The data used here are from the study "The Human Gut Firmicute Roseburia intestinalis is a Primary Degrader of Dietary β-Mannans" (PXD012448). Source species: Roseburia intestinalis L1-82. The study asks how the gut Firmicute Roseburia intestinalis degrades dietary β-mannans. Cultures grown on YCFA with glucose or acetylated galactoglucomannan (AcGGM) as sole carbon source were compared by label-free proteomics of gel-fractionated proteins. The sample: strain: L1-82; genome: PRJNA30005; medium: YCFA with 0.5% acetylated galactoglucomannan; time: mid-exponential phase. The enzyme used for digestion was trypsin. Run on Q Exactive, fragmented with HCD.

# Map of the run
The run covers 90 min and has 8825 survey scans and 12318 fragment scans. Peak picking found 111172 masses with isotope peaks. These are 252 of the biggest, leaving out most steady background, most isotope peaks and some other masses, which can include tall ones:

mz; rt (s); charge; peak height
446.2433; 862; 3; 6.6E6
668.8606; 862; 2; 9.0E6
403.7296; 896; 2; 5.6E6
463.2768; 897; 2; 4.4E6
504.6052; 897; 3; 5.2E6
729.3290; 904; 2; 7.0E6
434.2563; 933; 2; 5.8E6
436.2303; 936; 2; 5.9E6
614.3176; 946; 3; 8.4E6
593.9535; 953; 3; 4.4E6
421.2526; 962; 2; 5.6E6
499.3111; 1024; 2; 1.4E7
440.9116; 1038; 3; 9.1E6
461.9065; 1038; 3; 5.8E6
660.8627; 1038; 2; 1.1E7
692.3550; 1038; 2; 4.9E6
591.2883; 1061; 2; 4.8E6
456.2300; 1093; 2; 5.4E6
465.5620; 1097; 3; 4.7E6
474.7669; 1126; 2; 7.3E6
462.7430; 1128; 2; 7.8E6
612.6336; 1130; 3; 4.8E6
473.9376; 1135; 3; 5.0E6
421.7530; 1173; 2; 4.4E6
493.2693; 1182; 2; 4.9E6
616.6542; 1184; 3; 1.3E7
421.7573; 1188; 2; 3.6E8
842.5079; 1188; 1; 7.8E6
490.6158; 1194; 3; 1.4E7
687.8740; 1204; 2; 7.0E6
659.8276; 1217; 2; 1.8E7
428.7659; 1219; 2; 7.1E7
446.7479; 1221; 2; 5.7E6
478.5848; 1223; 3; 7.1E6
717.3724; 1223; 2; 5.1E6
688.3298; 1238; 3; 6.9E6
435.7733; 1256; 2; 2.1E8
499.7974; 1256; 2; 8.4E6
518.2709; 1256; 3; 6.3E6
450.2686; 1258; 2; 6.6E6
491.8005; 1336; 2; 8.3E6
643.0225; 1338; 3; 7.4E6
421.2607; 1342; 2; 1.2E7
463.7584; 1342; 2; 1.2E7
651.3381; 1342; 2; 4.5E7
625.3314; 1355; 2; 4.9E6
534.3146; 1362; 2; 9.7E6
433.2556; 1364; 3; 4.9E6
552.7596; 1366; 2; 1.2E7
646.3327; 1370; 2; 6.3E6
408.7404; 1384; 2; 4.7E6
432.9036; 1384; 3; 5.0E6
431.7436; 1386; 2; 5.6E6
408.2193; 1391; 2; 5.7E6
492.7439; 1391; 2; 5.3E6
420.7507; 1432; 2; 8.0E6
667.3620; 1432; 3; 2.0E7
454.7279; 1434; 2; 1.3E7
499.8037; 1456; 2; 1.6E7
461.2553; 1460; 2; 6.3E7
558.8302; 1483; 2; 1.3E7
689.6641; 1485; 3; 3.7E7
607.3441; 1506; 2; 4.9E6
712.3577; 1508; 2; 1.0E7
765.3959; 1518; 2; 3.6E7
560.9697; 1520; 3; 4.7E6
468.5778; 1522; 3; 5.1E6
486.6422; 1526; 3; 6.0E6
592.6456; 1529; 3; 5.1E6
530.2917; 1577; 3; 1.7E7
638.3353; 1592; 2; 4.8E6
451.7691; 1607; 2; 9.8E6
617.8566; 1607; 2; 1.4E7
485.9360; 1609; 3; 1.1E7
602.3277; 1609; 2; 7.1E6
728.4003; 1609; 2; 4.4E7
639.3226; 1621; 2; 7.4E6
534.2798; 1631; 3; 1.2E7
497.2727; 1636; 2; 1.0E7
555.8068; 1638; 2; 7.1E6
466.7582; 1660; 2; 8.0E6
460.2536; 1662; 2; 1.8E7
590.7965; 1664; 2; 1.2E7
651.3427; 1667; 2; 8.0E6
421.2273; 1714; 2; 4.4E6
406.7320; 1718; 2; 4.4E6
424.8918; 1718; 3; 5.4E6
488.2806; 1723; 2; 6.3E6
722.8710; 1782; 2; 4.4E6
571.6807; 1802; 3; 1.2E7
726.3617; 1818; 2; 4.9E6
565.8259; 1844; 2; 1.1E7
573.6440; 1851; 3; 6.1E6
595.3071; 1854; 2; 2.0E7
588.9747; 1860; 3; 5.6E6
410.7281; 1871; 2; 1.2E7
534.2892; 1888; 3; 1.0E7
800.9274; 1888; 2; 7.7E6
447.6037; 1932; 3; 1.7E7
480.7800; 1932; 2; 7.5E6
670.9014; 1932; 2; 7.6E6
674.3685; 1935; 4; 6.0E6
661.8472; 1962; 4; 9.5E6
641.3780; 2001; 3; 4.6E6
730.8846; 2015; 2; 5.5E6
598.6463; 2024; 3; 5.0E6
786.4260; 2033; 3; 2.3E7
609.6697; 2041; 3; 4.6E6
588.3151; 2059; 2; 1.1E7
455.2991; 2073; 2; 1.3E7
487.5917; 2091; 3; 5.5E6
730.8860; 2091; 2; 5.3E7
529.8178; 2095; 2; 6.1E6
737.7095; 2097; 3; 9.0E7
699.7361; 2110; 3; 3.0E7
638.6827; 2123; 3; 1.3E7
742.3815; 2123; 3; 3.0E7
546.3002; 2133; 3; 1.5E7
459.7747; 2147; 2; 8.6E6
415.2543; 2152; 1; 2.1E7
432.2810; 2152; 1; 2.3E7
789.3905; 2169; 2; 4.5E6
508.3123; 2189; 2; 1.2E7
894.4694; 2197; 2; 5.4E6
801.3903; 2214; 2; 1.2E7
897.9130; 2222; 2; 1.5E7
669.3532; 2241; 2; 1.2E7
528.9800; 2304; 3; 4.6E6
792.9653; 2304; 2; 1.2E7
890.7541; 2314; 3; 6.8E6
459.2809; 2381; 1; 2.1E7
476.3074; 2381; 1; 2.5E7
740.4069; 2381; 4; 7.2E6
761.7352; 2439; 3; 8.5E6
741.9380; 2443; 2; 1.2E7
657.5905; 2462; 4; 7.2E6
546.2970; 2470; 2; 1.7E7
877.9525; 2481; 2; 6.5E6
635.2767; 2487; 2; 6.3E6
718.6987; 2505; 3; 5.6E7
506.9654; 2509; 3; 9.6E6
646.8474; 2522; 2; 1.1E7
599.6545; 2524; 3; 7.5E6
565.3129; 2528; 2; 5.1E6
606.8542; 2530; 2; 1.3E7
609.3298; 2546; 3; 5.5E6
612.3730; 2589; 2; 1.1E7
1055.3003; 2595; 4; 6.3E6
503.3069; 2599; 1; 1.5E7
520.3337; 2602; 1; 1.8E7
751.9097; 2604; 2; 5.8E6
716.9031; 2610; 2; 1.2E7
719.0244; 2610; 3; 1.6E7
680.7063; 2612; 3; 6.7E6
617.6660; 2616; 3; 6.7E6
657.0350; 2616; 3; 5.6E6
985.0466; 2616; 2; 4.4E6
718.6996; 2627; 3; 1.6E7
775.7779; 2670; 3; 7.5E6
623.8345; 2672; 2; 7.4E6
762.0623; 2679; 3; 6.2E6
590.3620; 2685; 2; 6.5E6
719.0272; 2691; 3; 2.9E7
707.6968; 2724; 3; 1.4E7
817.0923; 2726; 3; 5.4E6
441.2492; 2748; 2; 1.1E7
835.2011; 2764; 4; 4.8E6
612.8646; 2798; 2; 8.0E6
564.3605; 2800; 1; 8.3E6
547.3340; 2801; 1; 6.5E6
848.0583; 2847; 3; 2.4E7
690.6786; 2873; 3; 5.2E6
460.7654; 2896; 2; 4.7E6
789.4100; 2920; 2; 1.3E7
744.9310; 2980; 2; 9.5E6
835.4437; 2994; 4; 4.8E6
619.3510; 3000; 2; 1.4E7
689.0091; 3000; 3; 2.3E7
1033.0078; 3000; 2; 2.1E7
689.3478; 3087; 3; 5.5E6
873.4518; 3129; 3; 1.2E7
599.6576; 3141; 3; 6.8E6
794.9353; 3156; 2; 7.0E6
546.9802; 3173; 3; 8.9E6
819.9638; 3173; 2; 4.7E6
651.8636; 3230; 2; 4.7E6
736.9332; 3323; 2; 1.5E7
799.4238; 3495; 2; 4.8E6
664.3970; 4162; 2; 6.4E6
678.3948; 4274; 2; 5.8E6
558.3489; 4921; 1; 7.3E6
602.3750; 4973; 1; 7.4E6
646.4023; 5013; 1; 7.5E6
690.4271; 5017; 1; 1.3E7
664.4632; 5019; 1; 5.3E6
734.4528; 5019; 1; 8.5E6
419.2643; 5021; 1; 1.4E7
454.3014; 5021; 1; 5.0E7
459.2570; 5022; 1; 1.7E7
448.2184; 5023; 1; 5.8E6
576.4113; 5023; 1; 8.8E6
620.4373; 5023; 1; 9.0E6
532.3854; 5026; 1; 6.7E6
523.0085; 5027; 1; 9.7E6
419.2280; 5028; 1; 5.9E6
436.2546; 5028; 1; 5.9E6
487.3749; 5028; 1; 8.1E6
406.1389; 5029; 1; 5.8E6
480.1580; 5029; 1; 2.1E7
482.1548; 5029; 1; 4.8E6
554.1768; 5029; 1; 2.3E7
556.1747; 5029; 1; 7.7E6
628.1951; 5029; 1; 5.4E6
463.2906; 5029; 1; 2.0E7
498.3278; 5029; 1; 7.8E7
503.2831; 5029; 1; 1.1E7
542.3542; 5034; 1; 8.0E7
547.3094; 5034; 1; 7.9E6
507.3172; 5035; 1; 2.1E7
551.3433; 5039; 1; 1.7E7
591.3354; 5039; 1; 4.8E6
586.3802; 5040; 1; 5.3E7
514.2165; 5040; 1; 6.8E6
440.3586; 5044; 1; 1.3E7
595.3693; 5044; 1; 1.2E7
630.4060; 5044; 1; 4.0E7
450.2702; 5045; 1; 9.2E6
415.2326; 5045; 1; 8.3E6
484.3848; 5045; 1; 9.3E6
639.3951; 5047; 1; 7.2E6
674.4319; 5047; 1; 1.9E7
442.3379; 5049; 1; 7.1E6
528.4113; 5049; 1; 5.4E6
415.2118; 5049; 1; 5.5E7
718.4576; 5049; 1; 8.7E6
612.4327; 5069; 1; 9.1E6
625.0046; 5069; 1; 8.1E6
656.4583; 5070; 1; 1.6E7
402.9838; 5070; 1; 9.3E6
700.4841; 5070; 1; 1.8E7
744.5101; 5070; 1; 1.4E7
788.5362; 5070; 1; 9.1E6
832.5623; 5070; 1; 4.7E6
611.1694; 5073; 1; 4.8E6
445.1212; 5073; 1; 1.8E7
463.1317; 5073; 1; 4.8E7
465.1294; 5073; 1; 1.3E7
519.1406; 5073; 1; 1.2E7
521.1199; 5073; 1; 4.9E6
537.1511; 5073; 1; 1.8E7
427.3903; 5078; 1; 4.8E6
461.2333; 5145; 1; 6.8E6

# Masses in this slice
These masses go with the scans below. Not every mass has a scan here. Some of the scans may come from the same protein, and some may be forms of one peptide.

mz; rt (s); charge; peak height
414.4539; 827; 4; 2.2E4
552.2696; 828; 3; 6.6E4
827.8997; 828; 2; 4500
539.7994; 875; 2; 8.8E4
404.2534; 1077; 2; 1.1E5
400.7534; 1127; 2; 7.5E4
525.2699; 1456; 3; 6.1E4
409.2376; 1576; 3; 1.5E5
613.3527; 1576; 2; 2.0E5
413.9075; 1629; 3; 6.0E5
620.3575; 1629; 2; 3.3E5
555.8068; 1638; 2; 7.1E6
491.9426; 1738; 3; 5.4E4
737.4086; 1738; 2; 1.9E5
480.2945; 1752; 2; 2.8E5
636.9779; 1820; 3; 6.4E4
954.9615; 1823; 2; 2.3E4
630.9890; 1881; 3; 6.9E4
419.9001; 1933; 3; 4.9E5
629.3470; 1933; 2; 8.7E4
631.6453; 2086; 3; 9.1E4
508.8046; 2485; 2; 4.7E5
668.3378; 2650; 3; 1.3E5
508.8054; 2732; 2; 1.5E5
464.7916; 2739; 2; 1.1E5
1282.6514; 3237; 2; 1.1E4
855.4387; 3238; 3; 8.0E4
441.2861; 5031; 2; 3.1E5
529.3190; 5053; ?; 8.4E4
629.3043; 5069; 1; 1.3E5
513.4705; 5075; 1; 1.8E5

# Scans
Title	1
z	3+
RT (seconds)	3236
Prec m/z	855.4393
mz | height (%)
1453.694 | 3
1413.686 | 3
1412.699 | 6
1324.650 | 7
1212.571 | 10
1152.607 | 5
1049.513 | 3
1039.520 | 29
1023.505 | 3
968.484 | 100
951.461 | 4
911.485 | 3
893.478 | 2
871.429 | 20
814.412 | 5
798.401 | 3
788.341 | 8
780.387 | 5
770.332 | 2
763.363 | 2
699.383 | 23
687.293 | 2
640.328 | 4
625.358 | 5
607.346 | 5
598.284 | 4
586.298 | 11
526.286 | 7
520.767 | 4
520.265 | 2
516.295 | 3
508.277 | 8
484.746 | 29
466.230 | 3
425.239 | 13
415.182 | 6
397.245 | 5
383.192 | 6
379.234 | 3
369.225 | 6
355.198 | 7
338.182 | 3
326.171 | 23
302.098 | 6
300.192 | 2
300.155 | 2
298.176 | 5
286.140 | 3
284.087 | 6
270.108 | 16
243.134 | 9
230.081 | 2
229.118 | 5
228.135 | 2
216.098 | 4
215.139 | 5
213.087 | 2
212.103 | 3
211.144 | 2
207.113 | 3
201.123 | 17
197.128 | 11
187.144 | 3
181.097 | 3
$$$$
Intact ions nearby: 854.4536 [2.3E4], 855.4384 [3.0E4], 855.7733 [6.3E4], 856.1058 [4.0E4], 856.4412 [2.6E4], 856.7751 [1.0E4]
Proposed sequence: SLPVEVTNGTLEGDIAPGDITFYR
ID confidence: 0.99
Source protein: L-fucose isomerase C-terminal domain-containing protein (RIL182_01265, C7GDQ7)
Assigned peaks: 338.182 [y_2]; 586.298 [y_4]; 699.383 [y_5]; 814.412 [y_6]; 871.429 [y_7]; 968.484 [y_8]; 484.746 [y_8++]; 1039.520 [y_9]; 520.265 [y_9++]; 1152.607 [y_10]; 1324.650 [y_12]; 1453.694 [y_13]; 201.123 [b_2]; 298.176 [b_3]; 397.245 [b_4]; 526.286 [b_5]; 625.358 [b_6]; 1412.699 [b_14]; 951.461 [y_8-NH3]; 379.234 [b_4-H2O]; 508.277 [b_5-H2O]; 607.346 [b_6-H2O]; 187.144 [internal TL-CO]; 197.128 [internal PV]; 211.144 [internal LP]; 215.139 [internal TL]; 216.098 [internal TN]; 229.118 [internal VE]; 243.134 [internal LE]; 270.108 [internal PGD]; 284.087 [internal EGD-H2O]; 286.140 [internal GDI]; 300.155 [internal LEG]; 302.098 [internal EGD]; 326.171 [internal PVE]; 383.192 [internal PGDI]; 415.182 [internal LEGD]; 425.239 [internal PVEV]; 640.328 [internal PVEVTN]

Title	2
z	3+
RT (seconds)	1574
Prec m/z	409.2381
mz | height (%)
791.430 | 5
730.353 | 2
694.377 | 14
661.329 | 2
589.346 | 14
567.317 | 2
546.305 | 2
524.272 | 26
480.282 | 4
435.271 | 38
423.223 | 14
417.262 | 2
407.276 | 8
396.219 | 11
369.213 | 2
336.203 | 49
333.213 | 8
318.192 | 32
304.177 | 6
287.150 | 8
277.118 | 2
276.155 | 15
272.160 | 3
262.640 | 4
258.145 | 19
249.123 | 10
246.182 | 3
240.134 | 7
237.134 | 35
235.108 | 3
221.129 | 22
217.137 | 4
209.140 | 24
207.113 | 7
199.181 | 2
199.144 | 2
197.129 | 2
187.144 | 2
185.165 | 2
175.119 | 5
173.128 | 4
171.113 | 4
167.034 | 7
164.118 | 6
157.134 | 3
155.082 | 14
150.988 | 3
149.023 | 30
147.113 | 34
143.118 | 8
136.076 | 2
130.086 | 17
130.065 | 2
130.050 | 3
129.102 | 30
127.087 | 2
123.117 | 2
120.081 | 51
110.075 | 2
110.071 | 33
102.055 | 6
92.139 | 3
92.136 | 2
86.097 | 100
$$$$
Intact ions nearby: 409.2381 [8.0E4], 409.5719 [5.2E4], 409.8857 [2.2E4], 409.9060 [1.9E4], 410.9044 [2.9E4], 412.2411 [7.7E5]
Proposed sequence: HVVVPGITFEK
ID confidence: 0.99
Source protein: Pyruvate formate-lyase-activating enzyme (pflA, C7G8P0)
Assigned peaks: 147.113 [y_1]; 276.155 [y_2]; 423.223 [y_3]; 524.272 [y_4]; 262.640 [y_4++]; 694.377 [y_6]; 791.430 [y_7]; 396.219 [y_7++]; 237.134 [b_2]; 336.203 [b_3]; 435.271 [b_4]; 589.346 [b_6]; 129.102 [y_1-H2O]; 130.086 [y_1-NH3]; 258.145 [y_2-H2O]; 318.192 [b_3-H2O]; 417.262 [b_4-H2O]; 209.140 [a_2]; 407.276 [a_4]; 127.087 [internal PG-CO]; 143.118 [internal GI-CO]; 155.082 [internal PG]; 171.113 [internal GI]; 197.129 [internal VP]; 199.144 [internal VV]; 221.129 [internal TF-CO]; 249.123 [internal TF]; 272.160 [internal GIT]; 277.118 [internal FE]; 369.213 [internal PGIT]; 86.097 [imm L/I]; 102.055 [imm E]; 110.071 [imm H]; 120.081 [imm F]
Likely co-fragmented peptide: FRIEDSFSVK [z=3] - 246.182 [y_2]; 304.177 [b_2]; 333.213 [y_3]; 480.282 [y_4]; 546.305 [b_4]; 567.317 [y_5]; 661.329 [b_5]

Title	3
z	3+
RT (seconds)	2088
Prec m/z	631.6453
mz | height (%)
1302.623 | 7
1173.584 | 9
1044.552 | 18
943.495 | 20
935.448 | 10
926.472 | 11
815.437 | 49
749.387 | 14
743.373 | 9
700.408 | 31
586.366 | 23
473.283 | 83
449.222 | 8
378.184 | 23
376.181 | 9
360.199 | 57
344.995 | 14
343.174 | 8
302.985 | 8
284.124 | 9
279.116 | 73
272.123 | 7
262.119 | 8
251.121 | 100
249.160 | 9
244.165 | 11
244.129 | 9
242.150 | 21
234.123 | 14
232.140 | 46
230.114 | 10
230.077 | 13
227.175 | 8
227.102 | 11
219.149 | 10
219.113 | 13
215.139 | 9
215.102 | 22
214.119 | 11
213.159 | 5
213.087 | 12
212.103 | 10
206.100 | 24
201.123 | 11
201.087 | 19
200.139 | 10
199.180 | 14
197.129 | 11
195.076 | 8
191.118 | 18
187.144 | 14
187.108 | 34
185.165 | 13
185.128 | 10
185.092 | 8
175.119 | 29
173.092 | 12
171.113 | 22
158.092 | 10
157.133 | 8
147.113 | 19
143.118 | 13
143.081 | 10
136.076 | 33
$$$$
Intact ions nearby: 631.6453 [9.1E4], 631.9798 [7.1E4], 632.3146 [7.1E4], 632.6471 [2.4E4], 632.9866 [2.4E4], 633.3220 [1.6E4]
Proposed sequence: MFVAAAEETQDNLIQGR
ID confidence: 0.99
Source protein: L-fucose isomerase C-terminal domain-containing protein (RIL182_01265, C7GDQ7)
Assigned peaks: 175.119 [y_1]; 232.140 [y_2]; 360.199 [y_3]; 473.283 [y_4]; 586.366 [y_5]; 700.408 [y_6]; 815.437 [y_7]; 943.495 [y_8]; 1044.552 [y_9]; 1173.584 [y_10]; 1302.623 [y_11]; 279.116 [b_2]; 378.184 [b_3]; 449.222 [b_4]; 158.092 [y_1-NH3]; 343.174 [y_3-NH3]; 926.472 [y_8-NH3]; 251.121 [a_2]; 143.081 [internal AA]; 143.118 [internal VA-CO]; 171.113 [internal VA]; 173.092 [internal AE-CO]; 199.180 [internal LI-CO]; 201.087 [internal AE]; 212.103 [internal TQ-H2O]; 214.119 [internal AAA]; 227.175 [internal LI]; 230.077 [internal DN]; 230.114 [internal TQ]; 242.150 [internal IQ]; 272.123 [internal AAE]

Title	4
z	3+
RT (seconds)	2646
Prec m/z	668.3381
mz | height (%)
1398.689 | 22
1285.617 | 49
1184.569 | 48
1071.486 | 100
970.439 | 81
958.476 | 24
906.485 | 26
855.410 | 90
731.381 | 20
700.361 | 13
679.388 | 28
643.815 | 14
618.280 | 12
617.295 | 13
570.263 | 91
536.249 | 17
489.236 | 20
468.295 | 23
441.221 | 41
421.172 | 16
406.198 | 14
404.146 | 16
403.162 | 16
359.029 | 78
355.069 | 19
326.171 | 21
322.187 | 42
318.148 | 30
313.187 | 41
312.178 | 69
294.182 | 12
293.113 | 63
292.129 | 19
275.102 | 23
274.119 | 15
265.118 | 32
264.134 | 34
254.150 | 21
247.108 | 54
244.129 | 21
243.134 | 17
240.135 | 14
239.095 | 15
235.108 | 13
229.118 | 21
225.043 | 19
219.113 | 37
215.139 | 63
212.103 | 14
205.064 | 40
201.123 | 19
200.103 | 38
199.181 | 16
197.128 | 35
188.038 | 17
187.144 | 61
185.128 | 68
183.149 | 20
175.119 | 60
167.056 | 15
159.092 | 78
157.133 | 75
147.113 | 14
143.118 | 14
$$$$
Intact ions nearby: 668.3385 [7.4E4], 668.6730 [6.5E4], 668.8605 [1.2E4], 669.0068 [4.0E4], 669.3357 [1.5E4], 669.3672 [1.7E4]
Proposed sequence: LAQYELTLTDWVEEHR
ID confidence: 0.99
Source protein: L-fucose isomerase C-terminal domain-containing protein (RIL182_01265, C7GDQ7)
Assigned peaks: 175.119 [y_1]; 312.178 [y_2]; 441.221 [y_3]; 570.263 [y_4]; 855.410 [y_6]; 970.439 [y_7]; 1071.486 [y_8]; 536.249 [y_8++]; 1184.569 [y_9]; 1285.617 [y_10]; 1398.689 [y_11]; 185.128 [b_2]; 313.187 [b_3]; 700.361 [b_6-H2O]; 157.133 [a_2]; 187.144 [internal LT-CO]; 197.128 [internal LT-H2O]; 200.103 [internal AQ]; 201.123 [internal VE-CO]; 215.139 [internal LT]; 229.118 [internal VE]; 243.134 [internal EL]; 264.134 [internal QY-CO]; 265.118 [internal YE-CO]; 275.102 [internal YE-H2O]; 292.129 [internal QY]; 293.113 [internal YE]; 403.162 [internal TDW]; 406.198 [internal YEL]; 421.172 [internal QYE]; 159.092 [imm W]

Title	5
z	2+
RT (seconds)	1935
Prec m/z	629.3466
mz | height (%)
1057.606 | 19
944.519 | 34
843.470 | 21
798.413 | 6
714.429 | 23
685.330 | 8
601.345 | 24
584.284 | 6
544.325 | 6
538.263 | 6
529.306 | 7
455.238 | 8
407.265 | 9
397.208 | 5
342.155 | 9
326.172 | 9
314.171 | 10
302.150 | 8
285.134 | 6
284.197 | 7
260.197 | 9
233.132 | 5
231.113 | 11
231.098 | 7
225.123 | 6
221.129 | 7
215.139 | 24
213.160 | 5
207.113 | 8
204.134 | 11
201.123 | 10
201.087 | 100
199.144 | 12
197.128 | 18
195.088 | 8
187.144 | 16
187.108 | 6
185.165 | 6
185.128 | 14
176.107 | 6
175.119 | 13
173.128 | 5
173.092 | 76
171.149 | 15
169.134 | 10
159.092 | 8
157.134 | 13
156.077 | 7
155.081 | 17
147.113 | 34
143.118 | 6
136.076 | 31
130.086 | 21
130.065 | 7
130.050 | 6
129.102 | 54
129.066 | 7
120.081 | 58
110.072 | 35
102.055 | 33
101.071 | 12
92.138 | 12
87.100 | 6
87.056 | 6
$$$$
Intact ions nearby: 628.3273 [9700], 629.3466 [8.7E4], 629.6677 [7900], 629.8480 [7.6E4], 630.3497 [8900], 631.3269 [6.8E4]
Proposed sequence: AELTELGHFLK
ID confidence: 0.99
Source protein: Pyruvate formate-lyase-activating enzyme (pflA, C7G8P0)
Assigned peaks: 147.113 [y_1]; 260.197 [y_2]; 407.265 [y_3]; 544.325 [y_4]; 601.345 [y_5]; 714.429 [y_6]; 843.470 [y_7]; 944.519 [y_8]; 1057.606 [y_9]; 529.306 [y_9++]; 201.087 [b_2]; 314.171 [b_3]; 129.102 [y_1-H2O]; 130.086 [y_1-NH3]; 397.208 [b_4-H2O]; 173.092 [a_2]; 187.144 [internal LT-CO]; 195.088 [internal GH]; 197.128 [internal LT-H2O]; 215.139 [internal LT]; 231.098 [internal TE]; 285.134 [internal HF]; 342.155 [internal GHF]; 455.238 [internal LGHF]; 102.055 [imm E]; 110.072 [imm H]; 120.081 [imm F]

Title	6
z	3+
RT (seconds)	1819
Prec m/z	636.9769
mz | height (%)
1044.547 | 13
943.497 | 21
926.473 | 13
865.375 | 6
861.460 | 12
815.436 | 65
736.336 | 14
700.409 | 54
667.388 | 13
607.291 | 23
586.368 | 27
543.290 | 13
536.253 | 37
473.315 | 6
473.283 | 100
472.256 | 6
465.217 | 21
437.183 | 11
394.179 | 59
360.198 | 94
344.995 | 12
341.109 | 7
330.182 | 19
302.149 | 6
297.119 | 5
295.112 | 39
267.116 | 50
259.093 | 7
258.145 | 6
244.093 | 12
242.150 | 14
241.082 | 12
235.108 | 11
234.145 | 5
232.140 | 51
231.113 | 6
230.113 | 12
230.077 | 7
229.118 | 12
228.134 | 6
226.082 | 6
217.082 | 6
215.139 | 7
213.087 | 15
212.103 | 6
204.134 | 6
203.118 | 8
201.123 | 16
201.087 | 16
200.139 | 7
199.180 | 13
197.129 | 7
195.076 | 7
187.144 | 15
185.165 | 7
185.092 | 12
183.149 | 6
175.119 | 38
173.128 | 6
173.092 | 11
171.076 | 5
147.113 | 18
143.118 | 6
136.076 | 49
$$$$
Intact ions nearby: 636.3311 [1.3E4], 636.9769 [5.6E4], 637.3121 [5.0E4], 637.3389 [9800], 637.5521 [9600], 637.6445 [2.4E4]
Relative to scan 3, this peptide measures about 15.99 Da heavier. The peaks in common include that scan's y_2, y_3, y_4, y_5, y_6, y_7, y_8 and y_9. Moved by the same mass: that scan's b_2 to 295.112, b_3 to 394.179, b_4 to 465.217.
Proposed sequence: M(+15.99)FVAAAEETQDNLIQGR
ID confidence: 0.99
Source protein: L-fucose isomerase C-terminal domain-containing protein (RIL182_01265, C7GDQ7)
Assigned peaks: 175.119 [y_1]; 232.140 [y_2]; 360.198 [y_3]; 473.283 [y_4]; 586.368 [y_5]; 700.409 [y_6]; 815.436 [y_7]; 943.497 [y_8]; 472.256 [y_8++]; 1044.547 [y_9]; 295.112 [b_2]; 394.179 [b_3]; 465.217 [b_4]; 536.253 [b_5]; 607.291 [b_6]; 736.336 [b_7]; 865.375 [b_8]; 926.473 [y_8-NH3]; 231.113 [b_2-CH4SO]; 330.182 [b_3-CH4SO]; 543.290 [b_6-CH4SO]; 267.116 [a_2]; 173.092 [internal AE-CO]; 200.139 [internal NL-CO]; 201.087 [internal AE]; 212.103 [internal TQ-H2O]; 228.134 [internal NL]; 230.077 [internal DN]; 230.113 [internal TQ]; 241.082 [internal EE-H2O]; 242.150 [internal IQ]; 244.093 [internal QD]; 259.093 [internal EE]

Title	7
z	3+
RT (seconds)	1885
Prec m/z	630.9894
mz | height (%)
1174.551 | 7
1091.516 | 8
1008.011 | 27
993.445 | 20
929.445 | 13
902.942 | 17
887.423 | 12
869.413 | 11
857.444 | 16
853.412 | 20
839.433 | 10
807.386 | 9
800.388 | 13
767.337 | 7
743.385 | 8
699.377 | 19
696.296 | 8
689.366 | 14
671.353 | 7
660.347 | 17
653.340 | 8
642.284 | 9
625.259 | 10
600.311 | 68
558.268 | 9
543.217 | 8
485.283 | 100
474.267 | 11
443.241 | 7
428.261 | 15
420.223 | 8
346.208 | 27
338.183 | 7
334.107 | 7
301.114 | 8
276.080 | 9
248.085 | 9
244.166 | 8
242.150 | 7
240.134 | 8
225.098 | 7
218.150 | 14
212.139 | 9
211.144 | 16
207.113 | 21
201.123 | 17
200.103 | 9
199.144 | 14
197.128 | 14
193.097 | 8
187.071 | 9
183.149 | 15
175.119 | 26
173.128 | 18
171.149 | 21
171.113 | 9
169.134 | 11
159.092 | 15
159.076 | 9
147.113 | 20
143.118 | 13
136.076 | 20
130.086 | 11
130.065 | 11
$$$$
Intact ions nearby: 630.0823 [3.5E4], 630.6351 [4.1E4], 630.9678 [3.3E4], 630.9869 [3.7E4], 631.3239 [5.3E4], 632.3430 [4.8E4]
Proposed sequence: GYIHSLESFGTVDGPGVR
ID confidence: 0.90
Source protein: Pyruvate formate-lyase-activating enzyme (pflA, C7G8P0)
Assigned peaks: 175.119 [y_1]; 428.261 [y_4]; 485.283 [y_5]; 600.311 [y_6]; 699.377 [y_7]; 857.444 [y_9]; 558.268 [b_5]; 671.353 [b_6]; 800.388 [b_7]; 887.423 [b_8]; 1091.516 [b_10]; 839.433 [y_9-H2O]; 420.223 [y_9-H2O++]; 653.340 [b_6-H2O]; 869.413 [b_8-H2O]; 1174.551 [b_11-H2O]; 193.097 [a_2]; 338.183 [internal IHS]; 136.076 [imm Y]
Likely co-fragmented peptide: AGNDANVAALGEM(+15.99)WQGAAK [z=3] - 147.113 [y_1]; 218.150 [y_2]; 346.208 [y_4]; 474.267 [y_5]; 543.217 [b_6]; 642.284 [b_7]; 660.347 [y_6]; 807.386 [y_7]; 993.445 [y_9]

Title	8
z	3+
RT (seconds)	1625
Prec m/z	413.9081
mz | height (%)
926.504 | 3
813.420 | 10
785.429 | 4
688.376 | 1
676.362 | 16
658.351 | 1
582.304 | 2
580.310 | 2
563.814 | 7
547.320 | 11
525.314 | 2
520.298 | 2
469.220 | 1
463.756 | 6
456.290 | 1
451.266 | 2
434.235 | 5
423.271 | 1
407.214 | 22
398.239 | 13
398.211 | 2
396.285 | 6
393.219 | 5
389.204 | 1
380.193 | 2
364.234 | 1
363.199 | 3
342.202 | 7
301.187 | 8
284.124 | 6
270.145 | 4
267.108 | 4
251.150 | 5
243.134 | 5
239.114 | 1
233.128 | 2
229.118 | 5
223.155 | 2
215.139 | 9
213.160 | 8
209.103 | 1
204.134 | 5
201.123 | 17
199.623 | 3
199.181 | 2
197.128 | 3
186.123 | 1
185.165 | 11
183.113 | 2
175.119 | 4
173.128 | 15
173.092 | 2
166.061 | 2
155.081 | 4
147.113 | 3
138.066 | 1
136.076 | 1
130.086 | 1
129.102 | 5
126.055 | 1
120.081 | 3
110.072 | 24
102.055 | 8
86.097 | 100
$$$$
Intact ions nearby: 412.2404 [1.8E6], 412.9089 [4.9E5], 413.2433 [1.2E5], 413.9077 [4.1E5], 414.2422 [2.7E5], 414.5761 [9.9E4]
Proposed sequence: LEVLPYHALGK
ID confidence: 0.99
Source protein: Pyruvate formate-lyase-activating enzyme (pflA, C7G8P0)
Assigned peaks: 147.113 [y_1]; 204.134 [y_2]; 525.314 [y_5]; 688.376 [y_6]; 785.429 [y_7]; 393.219 [y_7++]; 563.814 [y_10++]; 243.134 [b_2]; 342.202 [b_3]; 129.102 [y_1-H2O]; 130.086 [y_1-NH3]; 186.123 [y_2-H2O]; 215.139 [a_2]; 185.165 [internal VL-CO]; 201.123 [internal EV-CO]; 209.103 [internal HA]; 213.160 [internal VL]; 229.118 [internal EV]; 469.220 [internal PYHA]; 582.304 [internal PYHAL]; 86.097 [imm L/I]; 102.055 [imm E]; 110.072 [imm H]; 136.076 [imm Y]

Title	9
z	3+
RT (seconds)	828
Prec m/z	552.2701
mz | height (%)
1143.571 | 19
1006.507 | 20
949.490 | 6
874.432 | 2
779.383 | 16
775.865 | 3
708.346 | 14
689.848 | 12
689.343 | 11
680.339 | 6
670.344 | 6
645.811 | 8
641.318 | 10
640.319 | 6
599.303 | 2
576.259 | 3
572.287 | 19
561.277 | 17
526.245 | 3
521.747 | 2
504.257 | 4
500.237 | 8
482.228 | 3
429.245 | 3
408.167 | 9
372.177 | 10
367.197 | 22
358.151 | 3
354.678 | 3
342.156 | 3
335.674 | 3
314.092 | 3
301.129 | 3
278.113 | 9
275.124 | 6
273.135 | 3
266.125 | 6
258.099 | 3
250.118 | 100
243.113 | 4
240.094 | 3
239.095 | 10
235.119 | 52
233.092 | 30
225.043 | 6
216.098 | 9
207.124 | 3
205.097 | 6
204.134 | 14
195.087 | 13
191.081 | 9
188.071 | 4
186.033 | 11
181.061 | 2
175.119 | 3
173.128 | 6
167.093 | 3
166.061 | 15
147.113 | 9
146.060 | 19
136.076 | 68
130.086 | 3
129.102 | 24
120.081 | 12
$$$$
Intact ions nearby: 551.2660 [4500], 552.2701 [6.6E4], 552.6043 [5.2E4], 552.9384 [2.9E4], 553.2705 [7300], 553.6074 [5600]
Proposed sequence: NYPHHGAVAFGHYGK
ID confidence: 0.99
Source protein: L-fucose isomerase C-terminal domain-containing protein (RIL182_01265, C7GDQ7)
Assigned peaks: 147.113 [y_1]; 204.134 [y_2]; 367.197 [y_3]; 504.257 [y_4]; 561.277 [y_5]; 708.346 [y_6]; 354.678 [y_6++]; 779.383 [y_7]; 949.490 [y_9]; 1006.507 [y_10]; 1143.571 [y_11]; 572.287 [y_11++]; 689.343 [y_13++]; 278.113 [b_2]; 129.102 [y_1-H2O]; 130.086 [y_1-NH3]; 250.118 [a_2]; 167.093 [internal HG-CO]; 195.087 [internal HG]; 205.097 [internal FG]; 207.124 [internal PH-CO]; 235.119 [internal PH]; 266.125 [internal HGA]; 273.135 [internal HY-CO]; 275.124 [internal HH]; 301.129 [internal HY]; 342.156 [internal FGH]; 358.151 [internal GHY]; 372.177 [internal PHH]; 500.237 [internal PHHGA]; 599.303 [internal PHHGAV]; 120.081 [imm F]; 136.076 [imm Y]; 689.848 [y_13++ isotope]

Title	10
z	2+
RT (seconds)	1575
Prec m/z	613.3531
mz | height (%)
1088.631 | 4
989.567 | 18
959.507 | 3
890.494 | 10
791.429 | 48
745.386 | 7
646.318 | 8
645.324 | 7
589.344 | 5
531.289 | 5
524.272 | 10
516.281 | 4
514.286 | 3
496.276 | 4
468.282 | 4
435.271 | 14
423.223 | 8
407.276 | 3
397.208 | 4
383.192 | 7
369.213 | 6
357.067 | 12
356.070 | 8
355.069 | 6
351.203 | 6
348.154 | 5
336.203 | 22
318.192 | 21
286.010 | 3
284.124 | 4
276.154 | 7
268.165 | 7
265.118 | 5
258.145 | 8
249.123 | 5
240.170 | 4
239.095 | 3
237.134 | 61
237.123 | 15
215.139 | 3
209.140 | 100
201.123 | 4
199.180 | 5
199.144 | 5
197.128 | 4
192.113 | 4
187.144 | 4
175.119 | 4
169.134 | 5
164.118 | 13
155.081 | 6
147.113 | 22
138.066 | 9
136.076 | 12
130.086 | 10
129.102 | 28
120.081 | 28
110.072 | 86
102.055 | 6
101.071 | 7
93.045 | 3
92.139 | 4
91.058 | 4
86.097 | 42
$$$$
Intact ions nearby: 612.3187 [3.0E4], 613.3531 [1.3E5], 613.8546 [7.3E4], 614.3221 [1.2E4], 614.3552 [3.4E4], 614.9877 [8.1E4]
The same neutral mass as scan 2, in a different charge state and at about the same time. Shared peaks include that scan's b_3, b_4, b_6, y_1, y_2, y_3, y_4 and y_7.
Proposed sequence: HVVVPGITFEK
ID confidence: 0.99
Source protein: Pyruvate formate-lyase-activating enzyme (pflA, C7G8P0)
Assigned peaks: 147.113 [y_1]; 276.154 [y_2]; 423.223 [y_3]; 524.272 [y_4]; 791.429 [y_7]; 890.494 [y_8]; 989.567 [y_9]; 1088.631 [y_10]; 237.134 [b_2]; 336.203 [b_3]; 435.271 [b_4]; 589.344 [b_6]; 129.102 [y_1-H2O]; 130.086 [y_1-NH3]; 258.145 [y_2-H2O]; 318.192 [b_3-H2O]; 531.289 [b_10-H2O++]; 209.140 [a_2]; 407.276 [a_4]; 155.081 [internal PG]; 169.134 [internal VP-CO]; 187.144 [internal IT-CO]; 197.128 [internal VP]; 199.144 [internal VV]; 215.139 [internal IT]; 249.123 [internal TF]; 268.165 [internal PGI]; 369.213 [internal PGIT]; 516.281 [internal PGITF]; 645.324 [internal PGITFE]; 86.097 [imm L/I]; 102.055 [imm E]; 110.072 [imm H]; 120.081 [imm F]

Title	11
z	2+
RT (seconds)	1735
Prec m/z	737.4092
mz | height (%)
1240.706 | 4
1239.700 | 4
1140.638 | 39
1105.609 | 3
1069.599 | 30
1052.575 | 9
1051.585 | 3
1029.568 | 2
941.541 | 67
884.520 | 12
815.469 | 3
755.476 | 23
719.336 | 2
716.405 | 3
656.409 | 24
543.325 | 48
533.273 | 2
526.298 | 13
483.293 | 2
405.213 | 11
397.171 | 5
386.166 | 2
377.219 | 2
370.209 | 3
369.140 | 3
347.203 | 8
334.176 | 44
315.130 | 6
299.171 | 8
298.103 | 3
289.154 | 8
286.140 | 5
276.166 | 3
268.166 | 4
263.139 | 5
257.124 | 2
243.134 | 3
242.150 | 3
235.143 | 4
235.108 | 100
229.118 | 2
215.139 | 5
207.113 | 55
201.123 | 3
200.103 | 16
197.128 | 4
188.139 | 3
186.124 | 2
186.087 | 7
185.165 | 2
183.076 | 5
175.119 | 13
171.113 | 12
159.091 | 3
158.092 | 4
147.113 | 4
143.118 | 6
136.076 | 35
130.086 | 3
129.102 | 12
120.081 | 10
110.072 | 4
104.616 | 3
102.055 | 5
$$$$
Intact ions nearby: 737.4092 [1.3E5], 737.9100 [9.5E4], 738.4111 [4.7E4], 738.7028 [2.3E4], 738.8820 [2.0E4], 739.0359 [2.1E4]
Proposed sequence: AYVAQGEVLPVATR
ID confidence: 0.99
Source protein: L-fucose isomerase C-terminal domain-containing protein (RIL182_01265, C7GDQ7)
Assigned peaks: 175.119 [y_1]; 276.166 [y_2]; 347.203 [y_3]; 543.325 [y_5]; 656.409 [y_6]; 755.476 [y_7]; 884.520 [y_8]; 941.541 [y_9]; 1069.599 [y_10]; 1140.638 [y_11]; 1239.700 [y_12]; 235.108 [b_2]; 334.176 [b_3]; 405.213 [b_4]; 533.273 [b_5]; 719.336 [b_7]; 158.092 [y_1-NH3]; 526.298 [y_5-NH3]; 1051.585 [y_10-H2O]; 1052.575 [y_10-NH3]; 207.113 [a_2]; 377.219 [a_4]; 143.118 [internal VA-CO]; 171.113 [internal VA]; 186.087 [internal QG]; 197.128 [internal PV]; 200.103 [internal AQ]; 201.123 [internal EV-CO]; 229.118 [internal EV]; 235.143 [internal YV-CO]; 257.124 [internal AQG]; 263.139 [internal YV]; 268.166 [internal PVA]; 286.140 [internal GEV]; 299.171 [internal VAQ]; 315.130 [internal QGE]; 386.166 [internal AQGE]; 102.055 [imm E]; 136.076 [imm Y]; 1240.706 [y_12 isotope]

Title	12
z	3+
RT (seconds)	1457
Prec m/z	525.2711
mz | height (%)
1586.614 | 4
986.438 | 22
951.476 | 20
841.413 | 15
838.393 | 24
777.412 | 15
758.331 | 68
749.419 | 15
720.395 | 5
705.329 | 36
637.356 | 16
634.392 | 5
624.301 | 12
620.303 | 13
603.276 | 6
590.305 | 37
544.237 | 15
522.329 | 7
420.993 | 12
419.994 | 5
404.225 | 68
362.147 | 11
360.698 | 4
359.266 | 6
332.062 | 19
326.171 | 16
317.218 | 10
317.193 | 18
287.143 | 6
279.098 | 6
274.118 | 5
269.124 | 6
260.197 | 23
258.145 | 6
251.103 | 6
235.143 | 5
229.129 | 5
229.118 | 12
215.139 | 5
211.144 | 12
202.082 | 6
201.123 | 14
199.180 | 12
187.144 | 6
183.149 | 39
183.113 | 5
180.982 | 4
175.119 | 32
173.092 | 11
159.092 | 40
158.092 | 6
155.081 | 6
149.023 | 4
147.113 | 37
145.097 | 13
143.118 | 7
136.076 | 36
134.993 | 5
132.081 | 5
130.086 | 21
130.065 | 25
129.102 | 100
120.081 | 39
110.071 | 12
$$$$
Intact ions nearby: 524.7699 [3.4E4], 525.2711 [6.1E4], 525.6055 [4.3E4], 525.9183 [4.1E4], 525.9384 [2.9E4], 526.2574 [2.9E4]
Proposed sequence: VKYDNLGM(+15.99)DYVLK
ID confidence: 0.99
Source protein: Pyruvate formate-lyase-activating enzyme (pflA, C7G8P0)
Assigned peaks: 147.113 [y_1]; 260.197 [y_2]; 359.266 [y_3]; 522.329 [y_4]; 637.356 [y_5]; 841.413 [y_7]; 620.303 [b_5]; 129.102 [y_1-H2O]; 130.086 [y_1-NH3]; 720.395 [y_6-CH4SO]; 777.412 [y_7-CH4SO]; 211.144 [b_2-NH3]; 603.276 [b_5-NH3]; 136.076 [imm Y]

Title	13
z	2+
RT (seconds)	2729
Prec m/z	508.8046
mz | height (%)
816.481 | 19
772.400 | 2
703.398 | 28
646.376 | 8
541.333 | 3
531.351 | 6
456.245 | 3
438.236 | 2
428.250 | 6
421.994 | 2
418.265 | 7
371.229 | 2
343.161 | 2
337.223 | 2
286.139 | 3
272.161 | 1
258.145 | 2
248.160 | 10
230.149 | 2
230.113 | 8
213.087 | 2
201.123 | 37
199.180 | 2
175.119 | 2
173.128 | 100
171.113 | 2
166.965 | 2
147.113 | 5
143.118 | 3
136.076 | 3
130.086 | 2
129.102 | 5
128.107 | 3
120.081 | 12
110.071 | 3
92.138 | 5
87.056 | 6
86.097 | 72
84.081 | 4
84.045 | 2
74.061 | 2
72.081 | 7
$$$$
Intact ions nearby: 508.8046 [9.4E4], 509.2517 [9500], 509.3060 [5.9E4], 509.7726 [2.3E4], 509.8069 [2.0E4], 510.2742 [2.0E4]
Proposed sequence: TVIGLSE(+57.02)LK
ID confidence: 0.70
Source protein: L-fucose isomerase C-terminal domain-containing protein (RIL182_01265, C7GDQ7), if the peptide is right
Assigned peaks: 147.113 [y_1]; 646.376 [y_5]; 703.398 [y_6]; 816.481 [y_7]; 201.123 [b_2]; 371.229 [b_4]; 129.102 [y_1-H2O]; 130.086 [y_1-NH3]; 428.250 [y_3-H2O]; 258.145 [y_4-H2O++]; 74.061 [a_1]; 173.128 [a_2]; 143.118 [internal IG-CO]; 171.113 [internal IG]; 72.081 [imm V]; 84.081 [imm K-NH3]; 86.097 [imm L/I]

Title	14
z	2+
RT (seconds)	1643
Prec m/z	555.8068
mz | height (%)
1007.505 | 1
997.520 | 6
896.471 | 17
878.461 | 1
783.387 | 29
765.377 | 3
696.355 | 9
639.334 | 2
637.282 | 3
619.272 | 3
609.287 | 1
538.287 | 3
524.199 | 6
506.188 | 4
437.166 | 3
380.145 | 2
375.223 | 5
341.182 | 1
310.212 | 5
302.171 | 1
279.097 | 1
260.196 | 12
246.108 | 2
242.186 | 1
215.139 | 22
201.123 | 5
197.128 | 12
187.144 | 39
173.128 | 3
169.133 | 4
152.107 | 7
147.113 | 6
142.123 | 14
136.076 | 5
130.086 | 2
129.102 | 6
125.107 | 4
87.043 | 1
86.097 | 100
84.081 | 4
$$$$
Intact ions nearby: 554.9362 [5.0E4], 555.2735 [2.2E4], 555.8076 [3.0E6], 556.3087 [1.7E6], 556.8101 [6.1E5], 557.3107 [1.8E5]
Proposed sequence: unidentified

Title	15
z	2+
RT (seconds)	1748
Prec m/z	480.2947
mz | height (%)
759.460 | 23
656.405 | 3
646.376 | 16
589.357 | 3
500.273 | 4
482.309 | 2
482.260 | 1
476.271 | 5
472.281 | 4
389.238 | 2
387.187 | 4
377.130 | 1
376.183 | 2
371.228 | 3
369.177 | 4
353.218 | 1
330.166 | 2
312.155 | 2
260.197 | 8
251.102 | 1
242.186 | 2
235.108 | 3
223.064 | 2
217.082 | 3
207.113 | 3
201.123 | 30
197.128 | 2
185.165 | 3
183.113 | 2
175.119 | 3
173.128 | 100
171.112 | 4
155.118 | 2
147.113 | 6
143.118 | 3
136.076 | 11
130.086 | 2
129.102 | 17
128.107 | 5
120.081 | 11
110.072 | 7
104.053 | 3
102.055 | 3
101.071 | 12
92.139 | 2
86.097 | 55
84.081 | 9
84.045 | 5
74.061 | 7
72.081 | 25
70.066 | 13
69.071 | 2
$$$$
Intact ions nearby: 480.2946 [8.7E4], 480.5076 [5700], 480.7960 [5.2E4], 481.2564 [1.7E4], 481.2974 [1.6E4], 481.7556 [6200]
Proposed sequence: TVIGLSELK
ID confidence: 0.99
Source protein: L-fucose isomerase C-terminal domain-containing protein (RIL182_01265, C7GDQ7)
Assigned peaks: 147.113 [y_1]; 260.197 [y_2]; 389.238 [y_3]; 476.271 [y_4]; 589.357 [y_5]; 646.376 [y_6]; 759.460 [y_7]; 201.123 [b_2]; 371.228 [b_4]; 129.102 [y_1-H2O]; 130.086 [y_1-NH3]; 242.186 [y_2-H2O]; 183.113 [b_2-H2O]; 353.218 [b_4-H2O]; 74.061 [a_1]; 173.128 [a_2]; 143.118 [internal IG-CO]; 171.112 [internal IG]; 217.082 [internal SE]; 312.155 [internal LSE-H2O]; 330.166 [internal LSE]; 387.187 [internal GLSE]; 72.081 [imm V]; 84.045 [imm E-H2O]; 84.081 [imm K-NH3]; 86.097 [imm L/I]; 102.055 [imm E]

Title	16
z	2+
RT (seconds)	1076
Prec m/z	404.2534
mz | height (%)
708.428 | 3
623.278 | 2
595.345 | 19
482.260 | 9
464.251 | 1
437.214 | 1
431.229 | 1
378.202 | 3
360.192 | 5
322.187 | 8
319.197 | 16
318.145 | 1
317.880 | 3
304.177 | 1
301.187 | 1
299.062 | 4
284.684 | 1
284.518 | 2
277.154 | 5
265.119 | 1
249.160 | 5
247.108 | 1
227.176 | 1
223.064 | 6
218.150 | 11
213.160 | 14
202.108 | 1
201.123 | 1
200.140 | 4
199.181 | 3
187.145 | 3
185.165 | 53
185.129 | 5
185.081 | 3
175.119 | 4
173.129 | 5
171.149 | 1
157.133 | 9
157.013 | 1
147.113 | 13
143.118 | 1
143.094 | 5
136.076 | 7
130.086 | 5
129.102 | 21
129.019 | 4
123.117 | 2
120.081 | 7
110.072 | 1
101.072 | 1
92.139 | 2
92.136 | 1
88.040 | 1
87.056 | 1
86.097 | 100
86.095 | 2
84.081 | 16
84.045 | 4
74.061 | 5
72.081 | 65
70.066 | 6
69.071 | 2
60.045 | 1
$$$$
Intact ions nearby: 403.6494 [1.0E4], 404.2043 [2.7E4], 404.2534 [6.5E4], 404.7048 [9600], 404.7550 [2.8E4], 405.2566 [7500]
Proposed sequence: VIIYTAK
ID confidence: 0.90
Assigned peaks: 147.113 [y_1]; 218.150 [y_2]; 319.197 [y_3]; 482.260 [y_4]; 595.345 [y_5]; 708.428 [y_6]; 213.160 [b_2]; 129.102 [y_1-H2O]; 130.086 [y_1-NH3]; 200.140 [y_2-H2O]; 201.123 [y_2-NH3]; 301.187 [y_3-H2O]; 464.251 [y_4-H2O]; 185.165 [a_2]; 199.181 [internal II-CO]; 227.176 [internal II]; 247.108 [internal YT-H2O]; 249.160 [internal IY-CO]; 265.119 [internal YT]; 277.154 [internal IY]; 360.192 [internal IYT-H2O]; 378.202 [internal IYT]; 72.081 [imm V]; 74.061 [imm T]; 84.081 [imm K-NH3]; 86.097 [imm L/I]; 136.076 [imm Y]

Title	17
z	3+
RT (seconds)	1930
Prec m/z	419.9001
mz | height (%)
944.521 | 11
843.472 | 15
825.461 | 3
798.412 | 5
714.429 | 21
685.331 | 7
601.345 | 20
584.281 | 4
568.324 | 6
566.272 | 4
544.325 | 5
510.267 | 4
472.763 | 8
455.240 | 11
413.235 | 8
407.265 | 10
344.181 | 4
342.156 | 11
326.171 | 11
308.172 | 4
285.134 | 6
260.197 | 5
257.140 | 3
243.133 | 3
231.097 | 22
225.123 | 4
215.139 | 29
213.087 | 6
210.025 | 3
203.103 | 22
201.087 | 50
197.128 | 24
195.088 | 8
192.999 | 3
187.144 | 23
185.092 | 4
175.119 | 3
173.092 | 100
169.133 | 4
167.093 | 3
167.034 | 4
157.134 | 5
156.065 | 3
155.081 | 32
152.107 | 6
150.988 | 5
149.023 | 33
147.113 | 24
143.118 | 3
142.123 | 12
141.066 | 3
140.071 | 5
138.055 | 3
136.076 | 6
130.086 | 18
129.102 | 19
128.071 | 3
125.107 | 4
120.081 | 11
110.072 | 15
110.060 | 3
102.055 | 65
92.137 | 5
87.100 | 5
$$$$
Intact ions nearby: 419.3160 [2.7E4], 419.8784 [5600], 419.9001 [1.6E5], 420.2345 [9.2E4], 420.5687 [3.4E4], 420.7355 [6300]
Same neutral mass as scan 5, at another charge and at about the same time. Shared peaks include scan 5's y_1, y_2, y_3, y_4, y_5, y_6, y_7 and y_8.
Proposed sequence: AELTELGHFLK
ID confidence: 0.99
Source protein: Pyruvate formate-lyase-activating enzyme (pflA, C7G8P0)
Assigned peaks: 147.113 [y_1]; 260.197 [y_2]; 407.265 [y_3]; 544.325 [y_4]; 601.345 [y_5]; 714.429 [y_6]; 843.472 [y_7]; 944.521 [y_8]; 472.763 [y_8++]; 201.087 [b_2]; 129.102 [y_1-H2O]; 130.086 [y_1-NH3]; 825.461 [y_7-H2O]; 413.235 [y_7-H2O++]; 173.092 [a_2]; 167.093 [internal GH-CO]; 187.144 [internal LT-CO]; 195.088 [internal GH]; 197.128 [internal LT-H2O]; 203.103 [internal TE-CO]; 213.087 [internal TE-H2O]; 215.139 [internal LT]; 225.123 [internal EL-H2O]; 231.097 [internal TE]; 243.133 [internal EL]; 257.140 [internal HF-CO]; 285.134 [internal HF]; 308.172 [internal LGH]; 326.171 [internal ELT-H2O]; 342.156 [internal GHF]; 344.181 [internal ELT]; 455.240 [internal LGHF]; 102.055 [imm E]; 110.072 [imm H]; 120.081 [imm F]

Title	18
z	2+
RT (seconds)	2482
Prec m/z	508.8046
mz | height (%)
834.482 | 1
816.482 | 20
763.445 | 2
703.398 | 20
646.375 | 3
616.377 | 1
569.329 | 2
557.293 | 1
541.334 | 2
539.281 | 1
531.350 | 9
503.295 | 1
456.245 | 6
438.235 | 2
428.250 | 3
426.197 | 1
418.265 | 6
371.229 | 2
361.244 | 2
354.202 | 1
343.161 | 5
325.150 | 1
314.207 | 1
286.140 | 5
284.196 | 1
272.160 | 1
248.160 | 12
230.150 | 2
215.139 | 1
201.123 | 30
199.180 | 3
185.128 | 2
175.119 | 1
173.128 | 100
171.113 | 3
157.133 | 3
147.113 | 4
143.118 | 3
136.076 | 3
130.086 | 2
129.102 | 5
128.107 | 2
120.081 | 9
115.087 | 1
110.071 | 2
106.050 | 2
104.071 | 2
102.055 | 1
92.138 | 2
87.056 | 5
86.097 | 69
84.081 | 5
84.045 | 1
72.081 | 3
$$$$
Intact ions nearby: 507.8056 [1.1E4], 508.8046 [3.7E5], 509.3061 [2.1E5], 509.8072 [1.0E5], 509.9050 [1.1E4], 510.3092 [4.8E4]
Relative to scan 15, the neutral mass is about 57.02 Da heavier. Recurring here: scan 15's b_2, b_4 and y_1. Shifted by that mass: scan 15's y_5 to 646.375, y_6 to 703.398, y_7 to 816.482.
Proposed sequence: TVIGLSE(+57.02)LK
ID confidence: 0.60
Source protein: L-fucose isomerase C-terminal domain-containing protein (RIL182_01265, C7GDQ7), if the peptide is right
Assigned peaks: 147.113 [y_1]; 646.375 [y_5]; 703.398 [y_6]; 816.482 [y_7]; 201.123 [b_2]; 314.207 [b_3]; 371.229 [b_4]; 129.102 [y_1-H2O]; 130.086 [y_1-NH3]; 428.250 [y_3-H2O]; 173.128 [a_2]; 143.118 [internal IG-CO]; 171.113 [internal IG]; 284.196 [internal IGL]; 72.081 [imm V]; 84.081 [imm K-NH3]; 86.097 [imm L/I]

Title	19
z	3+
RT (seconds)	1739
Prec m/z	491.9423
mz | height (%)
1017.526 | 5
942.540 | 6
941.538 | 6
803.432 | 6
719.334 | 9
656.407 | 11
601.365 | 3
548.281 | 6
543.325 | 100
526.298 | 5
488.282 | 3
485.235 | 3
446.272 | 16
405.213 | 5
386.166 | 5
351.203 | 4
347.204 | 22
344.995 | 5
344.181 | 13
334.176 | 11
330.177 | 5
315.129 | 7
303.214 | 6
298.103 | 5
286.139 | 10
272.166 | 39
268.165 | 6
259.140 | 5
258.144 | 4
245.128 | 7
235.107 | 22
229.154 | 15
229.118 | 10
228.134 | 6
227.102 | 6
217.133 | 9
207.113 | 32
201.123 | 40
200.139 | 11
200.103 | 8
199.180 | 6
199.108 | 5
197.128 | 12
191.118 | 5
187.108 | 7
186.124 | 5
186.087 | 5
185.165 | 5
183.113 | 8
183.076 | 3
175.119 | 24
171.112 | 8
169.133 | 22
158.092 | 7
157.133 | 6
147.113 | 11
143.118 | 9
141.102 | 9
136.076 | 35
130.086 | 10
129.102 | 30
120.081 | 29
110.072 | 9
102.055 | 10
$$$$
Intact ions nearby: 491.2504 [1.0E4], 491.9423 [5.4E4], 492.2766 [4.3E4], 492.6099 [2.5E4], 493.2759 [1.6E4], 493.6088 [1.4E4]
The same neutral mass as scan 11, at another charge and at about the same time. The peaks in common include that scan's b_3, b_4, b_7, y_1, y_3, y_5, y_6 and y_9.
Proposed sequence: AYVAQGEVLPVATR
ID confidence: 0.99
Source protein: L-fucose isomerase C-terminal domain-containing protein (RIL182_01265, C7GDQ7)
Assigned peaks: 175.119 [y_1]; 347.204 [y_3]; 446.272 [y_4]; 543.325 [y_5]; 272.166 [y_5++]; 656.407 [y_6]; 941.538 [y_9]; 235.107 [b_2]; 334.176 [b_3]; 405.213 [b_4]; 719.334 [b_7]; 158.092 [y_1-NH3]; 259.140 [y_2-NH3]; 330.177 [y_3-NH3]; 526.298 [y_5-NH3]; 207.113 [a_2]; 143.118 [internal VA-CO]; 169.133 [internal PV-CO]; 171.112 [internal VA]; 186.087 [internal QG]; 197.128 [internal PV]; 200.103 [internal AQ]; 201.123 [internal EV-CO]; 229.118 [internal EV]; 268.165 [internal PVA]; 286.139 [internal GEV]; 315.129 [internal QGE]; 386.166 [internal AQGE]; 102.055 [imm E]; 136.076 [imm Y]; 942.540 [y_9 isotope]

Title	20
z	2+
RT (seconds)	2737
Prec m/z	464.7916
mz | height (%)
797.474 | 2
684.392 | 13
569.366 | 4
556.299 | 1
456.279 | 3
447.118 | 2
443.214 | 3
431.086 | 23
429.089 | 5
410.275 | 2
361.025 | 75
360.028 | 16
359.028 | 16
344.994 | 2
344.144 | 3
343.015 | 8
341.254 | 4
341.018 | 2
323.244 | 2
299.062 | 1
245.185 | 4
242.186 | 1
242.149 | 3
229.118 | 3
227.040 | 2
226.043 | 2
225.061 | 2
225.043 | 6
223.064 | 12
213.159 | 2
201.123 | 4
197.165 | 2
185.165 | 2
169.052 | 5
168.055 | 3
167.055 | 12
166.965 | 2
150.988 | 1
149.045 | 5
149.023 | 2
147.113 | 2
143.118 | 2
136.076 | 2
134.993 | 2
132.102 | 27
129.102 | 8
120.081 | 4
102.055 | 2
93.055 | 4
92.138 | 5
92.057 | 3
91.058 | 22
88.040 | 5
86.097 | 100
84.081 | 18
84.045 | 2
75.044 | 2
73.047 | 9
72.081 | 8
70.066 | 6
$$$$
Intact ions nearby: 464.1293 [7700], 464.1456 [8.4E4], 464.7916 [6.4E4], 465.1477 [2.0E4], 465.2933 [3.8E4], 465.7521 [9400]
Proposed sequence: KLVDLDLL
ID confidence: 0.99
Source protein: Aluminum resistance protein (metB, C7GE94)
Assigned peaks: 132.102 [y_1]; 245.185 [y_2]; 242.186 [b_2]; 341.254 [b_3]; 456.279 [b_4]; 569.366 [b_5]; 684.392 [b_6]; 797.474 [b_7]; 323.244 [b_3-H2O]; 344.144 [internal DLD]; 443.214 [internal VDLD]; 72.081 [imm V]; 84.081 [imm K-NH3]; 86.097 [imm L/I]; 88.040 [imm D]

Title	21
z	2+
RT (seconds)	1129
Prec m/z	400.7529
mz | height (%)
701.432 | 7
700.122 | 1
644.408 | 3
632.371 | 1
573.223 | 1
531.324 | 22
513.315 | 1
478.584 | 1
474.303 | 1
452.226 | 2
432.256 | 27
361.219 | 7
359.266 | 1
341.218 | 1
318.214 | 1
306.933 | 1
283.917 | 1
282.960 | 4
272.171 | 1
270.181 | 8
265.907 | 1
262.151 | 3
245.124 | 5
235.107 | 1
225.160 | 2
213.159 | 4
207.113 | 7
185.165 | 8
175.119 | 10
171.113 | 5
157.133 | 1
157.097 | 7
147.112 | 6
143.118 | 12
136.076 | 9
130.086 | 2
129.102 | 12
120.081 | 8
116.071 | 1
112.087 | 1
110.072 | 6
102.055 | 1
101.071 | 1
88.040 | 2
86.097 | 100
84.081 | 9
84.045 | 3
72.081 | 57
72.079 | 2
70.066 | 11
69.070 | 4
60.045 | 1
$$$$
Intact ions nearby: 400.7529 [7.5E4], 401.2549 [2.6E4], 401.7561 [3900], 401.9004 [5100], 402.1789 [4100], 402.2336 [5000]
Proposed sequence: VGIVAVSR
ID confidence: 0.99
Source protein: L-fucose isomerase C-terminal domain-containing protein (RIL182_01265, C7GDQ7)
Assigned peaks: 175.119 [y_1]; 262.151 [y_2]; 361.219 [y_3]; 432.256 [y_4]; 531.324 [y_5]; 644.408 [y_6]; 701.432 [y_7]; 157.097 [b_2]; 270.181 [b_3]; 245.124 [y_2-NH3]; 513.315 [y_5-H2O]; 129.102 [a_2]; 143.118 [internal GI-CO]; 171.113 [internal GI]; 185.165 [internal IV-CO]; 213.159 [internal IV]; 341.218 [internal GIVA]; 60.045 [imm S]; 72.081 [imm V]; 86.097 [imm L/I]; 112.087 [imm R-NH3]

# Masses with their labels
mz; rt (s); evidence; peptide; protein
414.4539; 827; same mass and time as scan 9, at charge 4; NYPHHGAVAFGHYGK; L-fucose isomerase C-terminal domain-containing protein (C7GDQ7)
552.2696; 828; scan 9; NYPHHGAVAFGHYGK; L-fucose isomerase C-terminal domain-containing protein (C7GDQ7)
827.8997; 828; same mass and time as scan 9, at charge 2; NYPHHGAVAFGHYGK; L-fucose isomerase C-terminal domain-containing protein (C7GDQ7)
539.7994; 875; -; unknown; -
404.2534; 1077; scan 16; VIIYTAK; -
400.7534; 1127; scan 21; VGIVAVSR; L-fucose isomerase C-terminal domain-containing protein (C7GDQ7)
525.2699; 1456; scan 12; VKYDNLGM(+15.99)DYVLK; pflA
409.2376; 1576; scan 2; HVVVPGITFEK; pflA
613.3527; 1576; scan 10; HVVVPGITFEK; pflA
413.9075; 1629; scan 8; LEVLPYHALGK; pflA
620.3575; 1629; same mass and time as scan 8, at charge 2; LEVLPYHALGK; pflA
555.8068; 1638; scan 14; unknown; -
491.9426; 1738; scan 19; AYVAQGEVLPVATR; L-fucose isomerase C-terminal domain-containing protein (C7GDQ7)
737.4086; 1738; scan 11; AYVAQGEVLPVATR; L-fucose isomerase C-terminal domain-containing protein (C7GDQ7)
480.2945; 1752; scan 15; TVIGLSELK; L-fucose isomerase C-terminal domain-containing protein (C7GDQ7)
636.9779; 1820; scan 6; M(+15.99)FVAAAEETQDNLIQGR; L-fucose isomerase C-terminal domain-containing protein (C7GDQ7)
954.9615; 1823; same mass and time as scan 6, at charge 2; M(+15.99)FVAAAEETQDNLIQGR; L-fucose isomerase C-terminal domain-containing protein (C7GDQ7)
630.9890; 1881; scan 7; GYIHSLESFGTVDGPGVR; pflA
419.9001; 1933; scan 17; AELTELGHFLK; pflA
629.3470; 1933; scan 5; AELTELGHFLK; pflA
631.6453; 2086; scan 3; MFVAAAEETQDNLIQGR; L-fucose isomerase C-terminal domain-containing protein (C7GDQ7)
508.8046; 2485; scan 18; TVIGLSE(+57.02)LK (uncertain); L-fucose isomerase C-terminal domain-containing protein (C7GDQ7), if the peptide is right
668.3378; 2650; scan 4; LAQYELTLTDWVEEHR; L-fucose isomerase C-terminal domain-containing protein (C7GDQ7)
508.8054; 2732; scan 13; TVIGLSE(+57.02)LK (uncertain); L-fucose isomerase C-terminal domain-containing protein (C7GDQ7), if the peptide is right
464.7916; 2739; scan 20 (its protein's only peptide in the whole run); KLVDLDLL; metB (rests on one peptide)
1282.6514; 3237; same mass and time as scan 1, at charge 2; SLPVEVTNGTLEGDIAPGDITFYR; L-fucose isomerase C-terminal domain-containing protein (C7GDQ7)
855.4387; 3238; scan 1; SLPVEVTNGTLEGDIAPGDITFYR; L-fucose isomerase C-terminal domain-containing protein (C7GDQ7)
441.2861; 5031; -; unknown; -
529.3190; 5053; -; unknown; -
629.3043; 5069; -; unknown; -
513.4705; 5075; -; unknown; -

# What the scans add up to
- Scans 1, 3, 4, 6, 9, 11, 15, 19 and 21: 7 peptides of L-fucose isomerase C-terminal domain-containing protein (RIL182_01265, C7GDQ7). These scans cover residues 9-16, 98-114, 161-169, 242-257, 375-398, 409-422 and 447-461 of its 494 residues. Scans 13 and 18 may belong here too.
- Scans 2, 5, 7, 8, 10, 12 and 17: 5 peptides of Pyruvate formate-lyase-activating enzyme (pflA, C7G8P0). These scans cover residues 2-19, 175-196 and 204-227 of its 249 residues.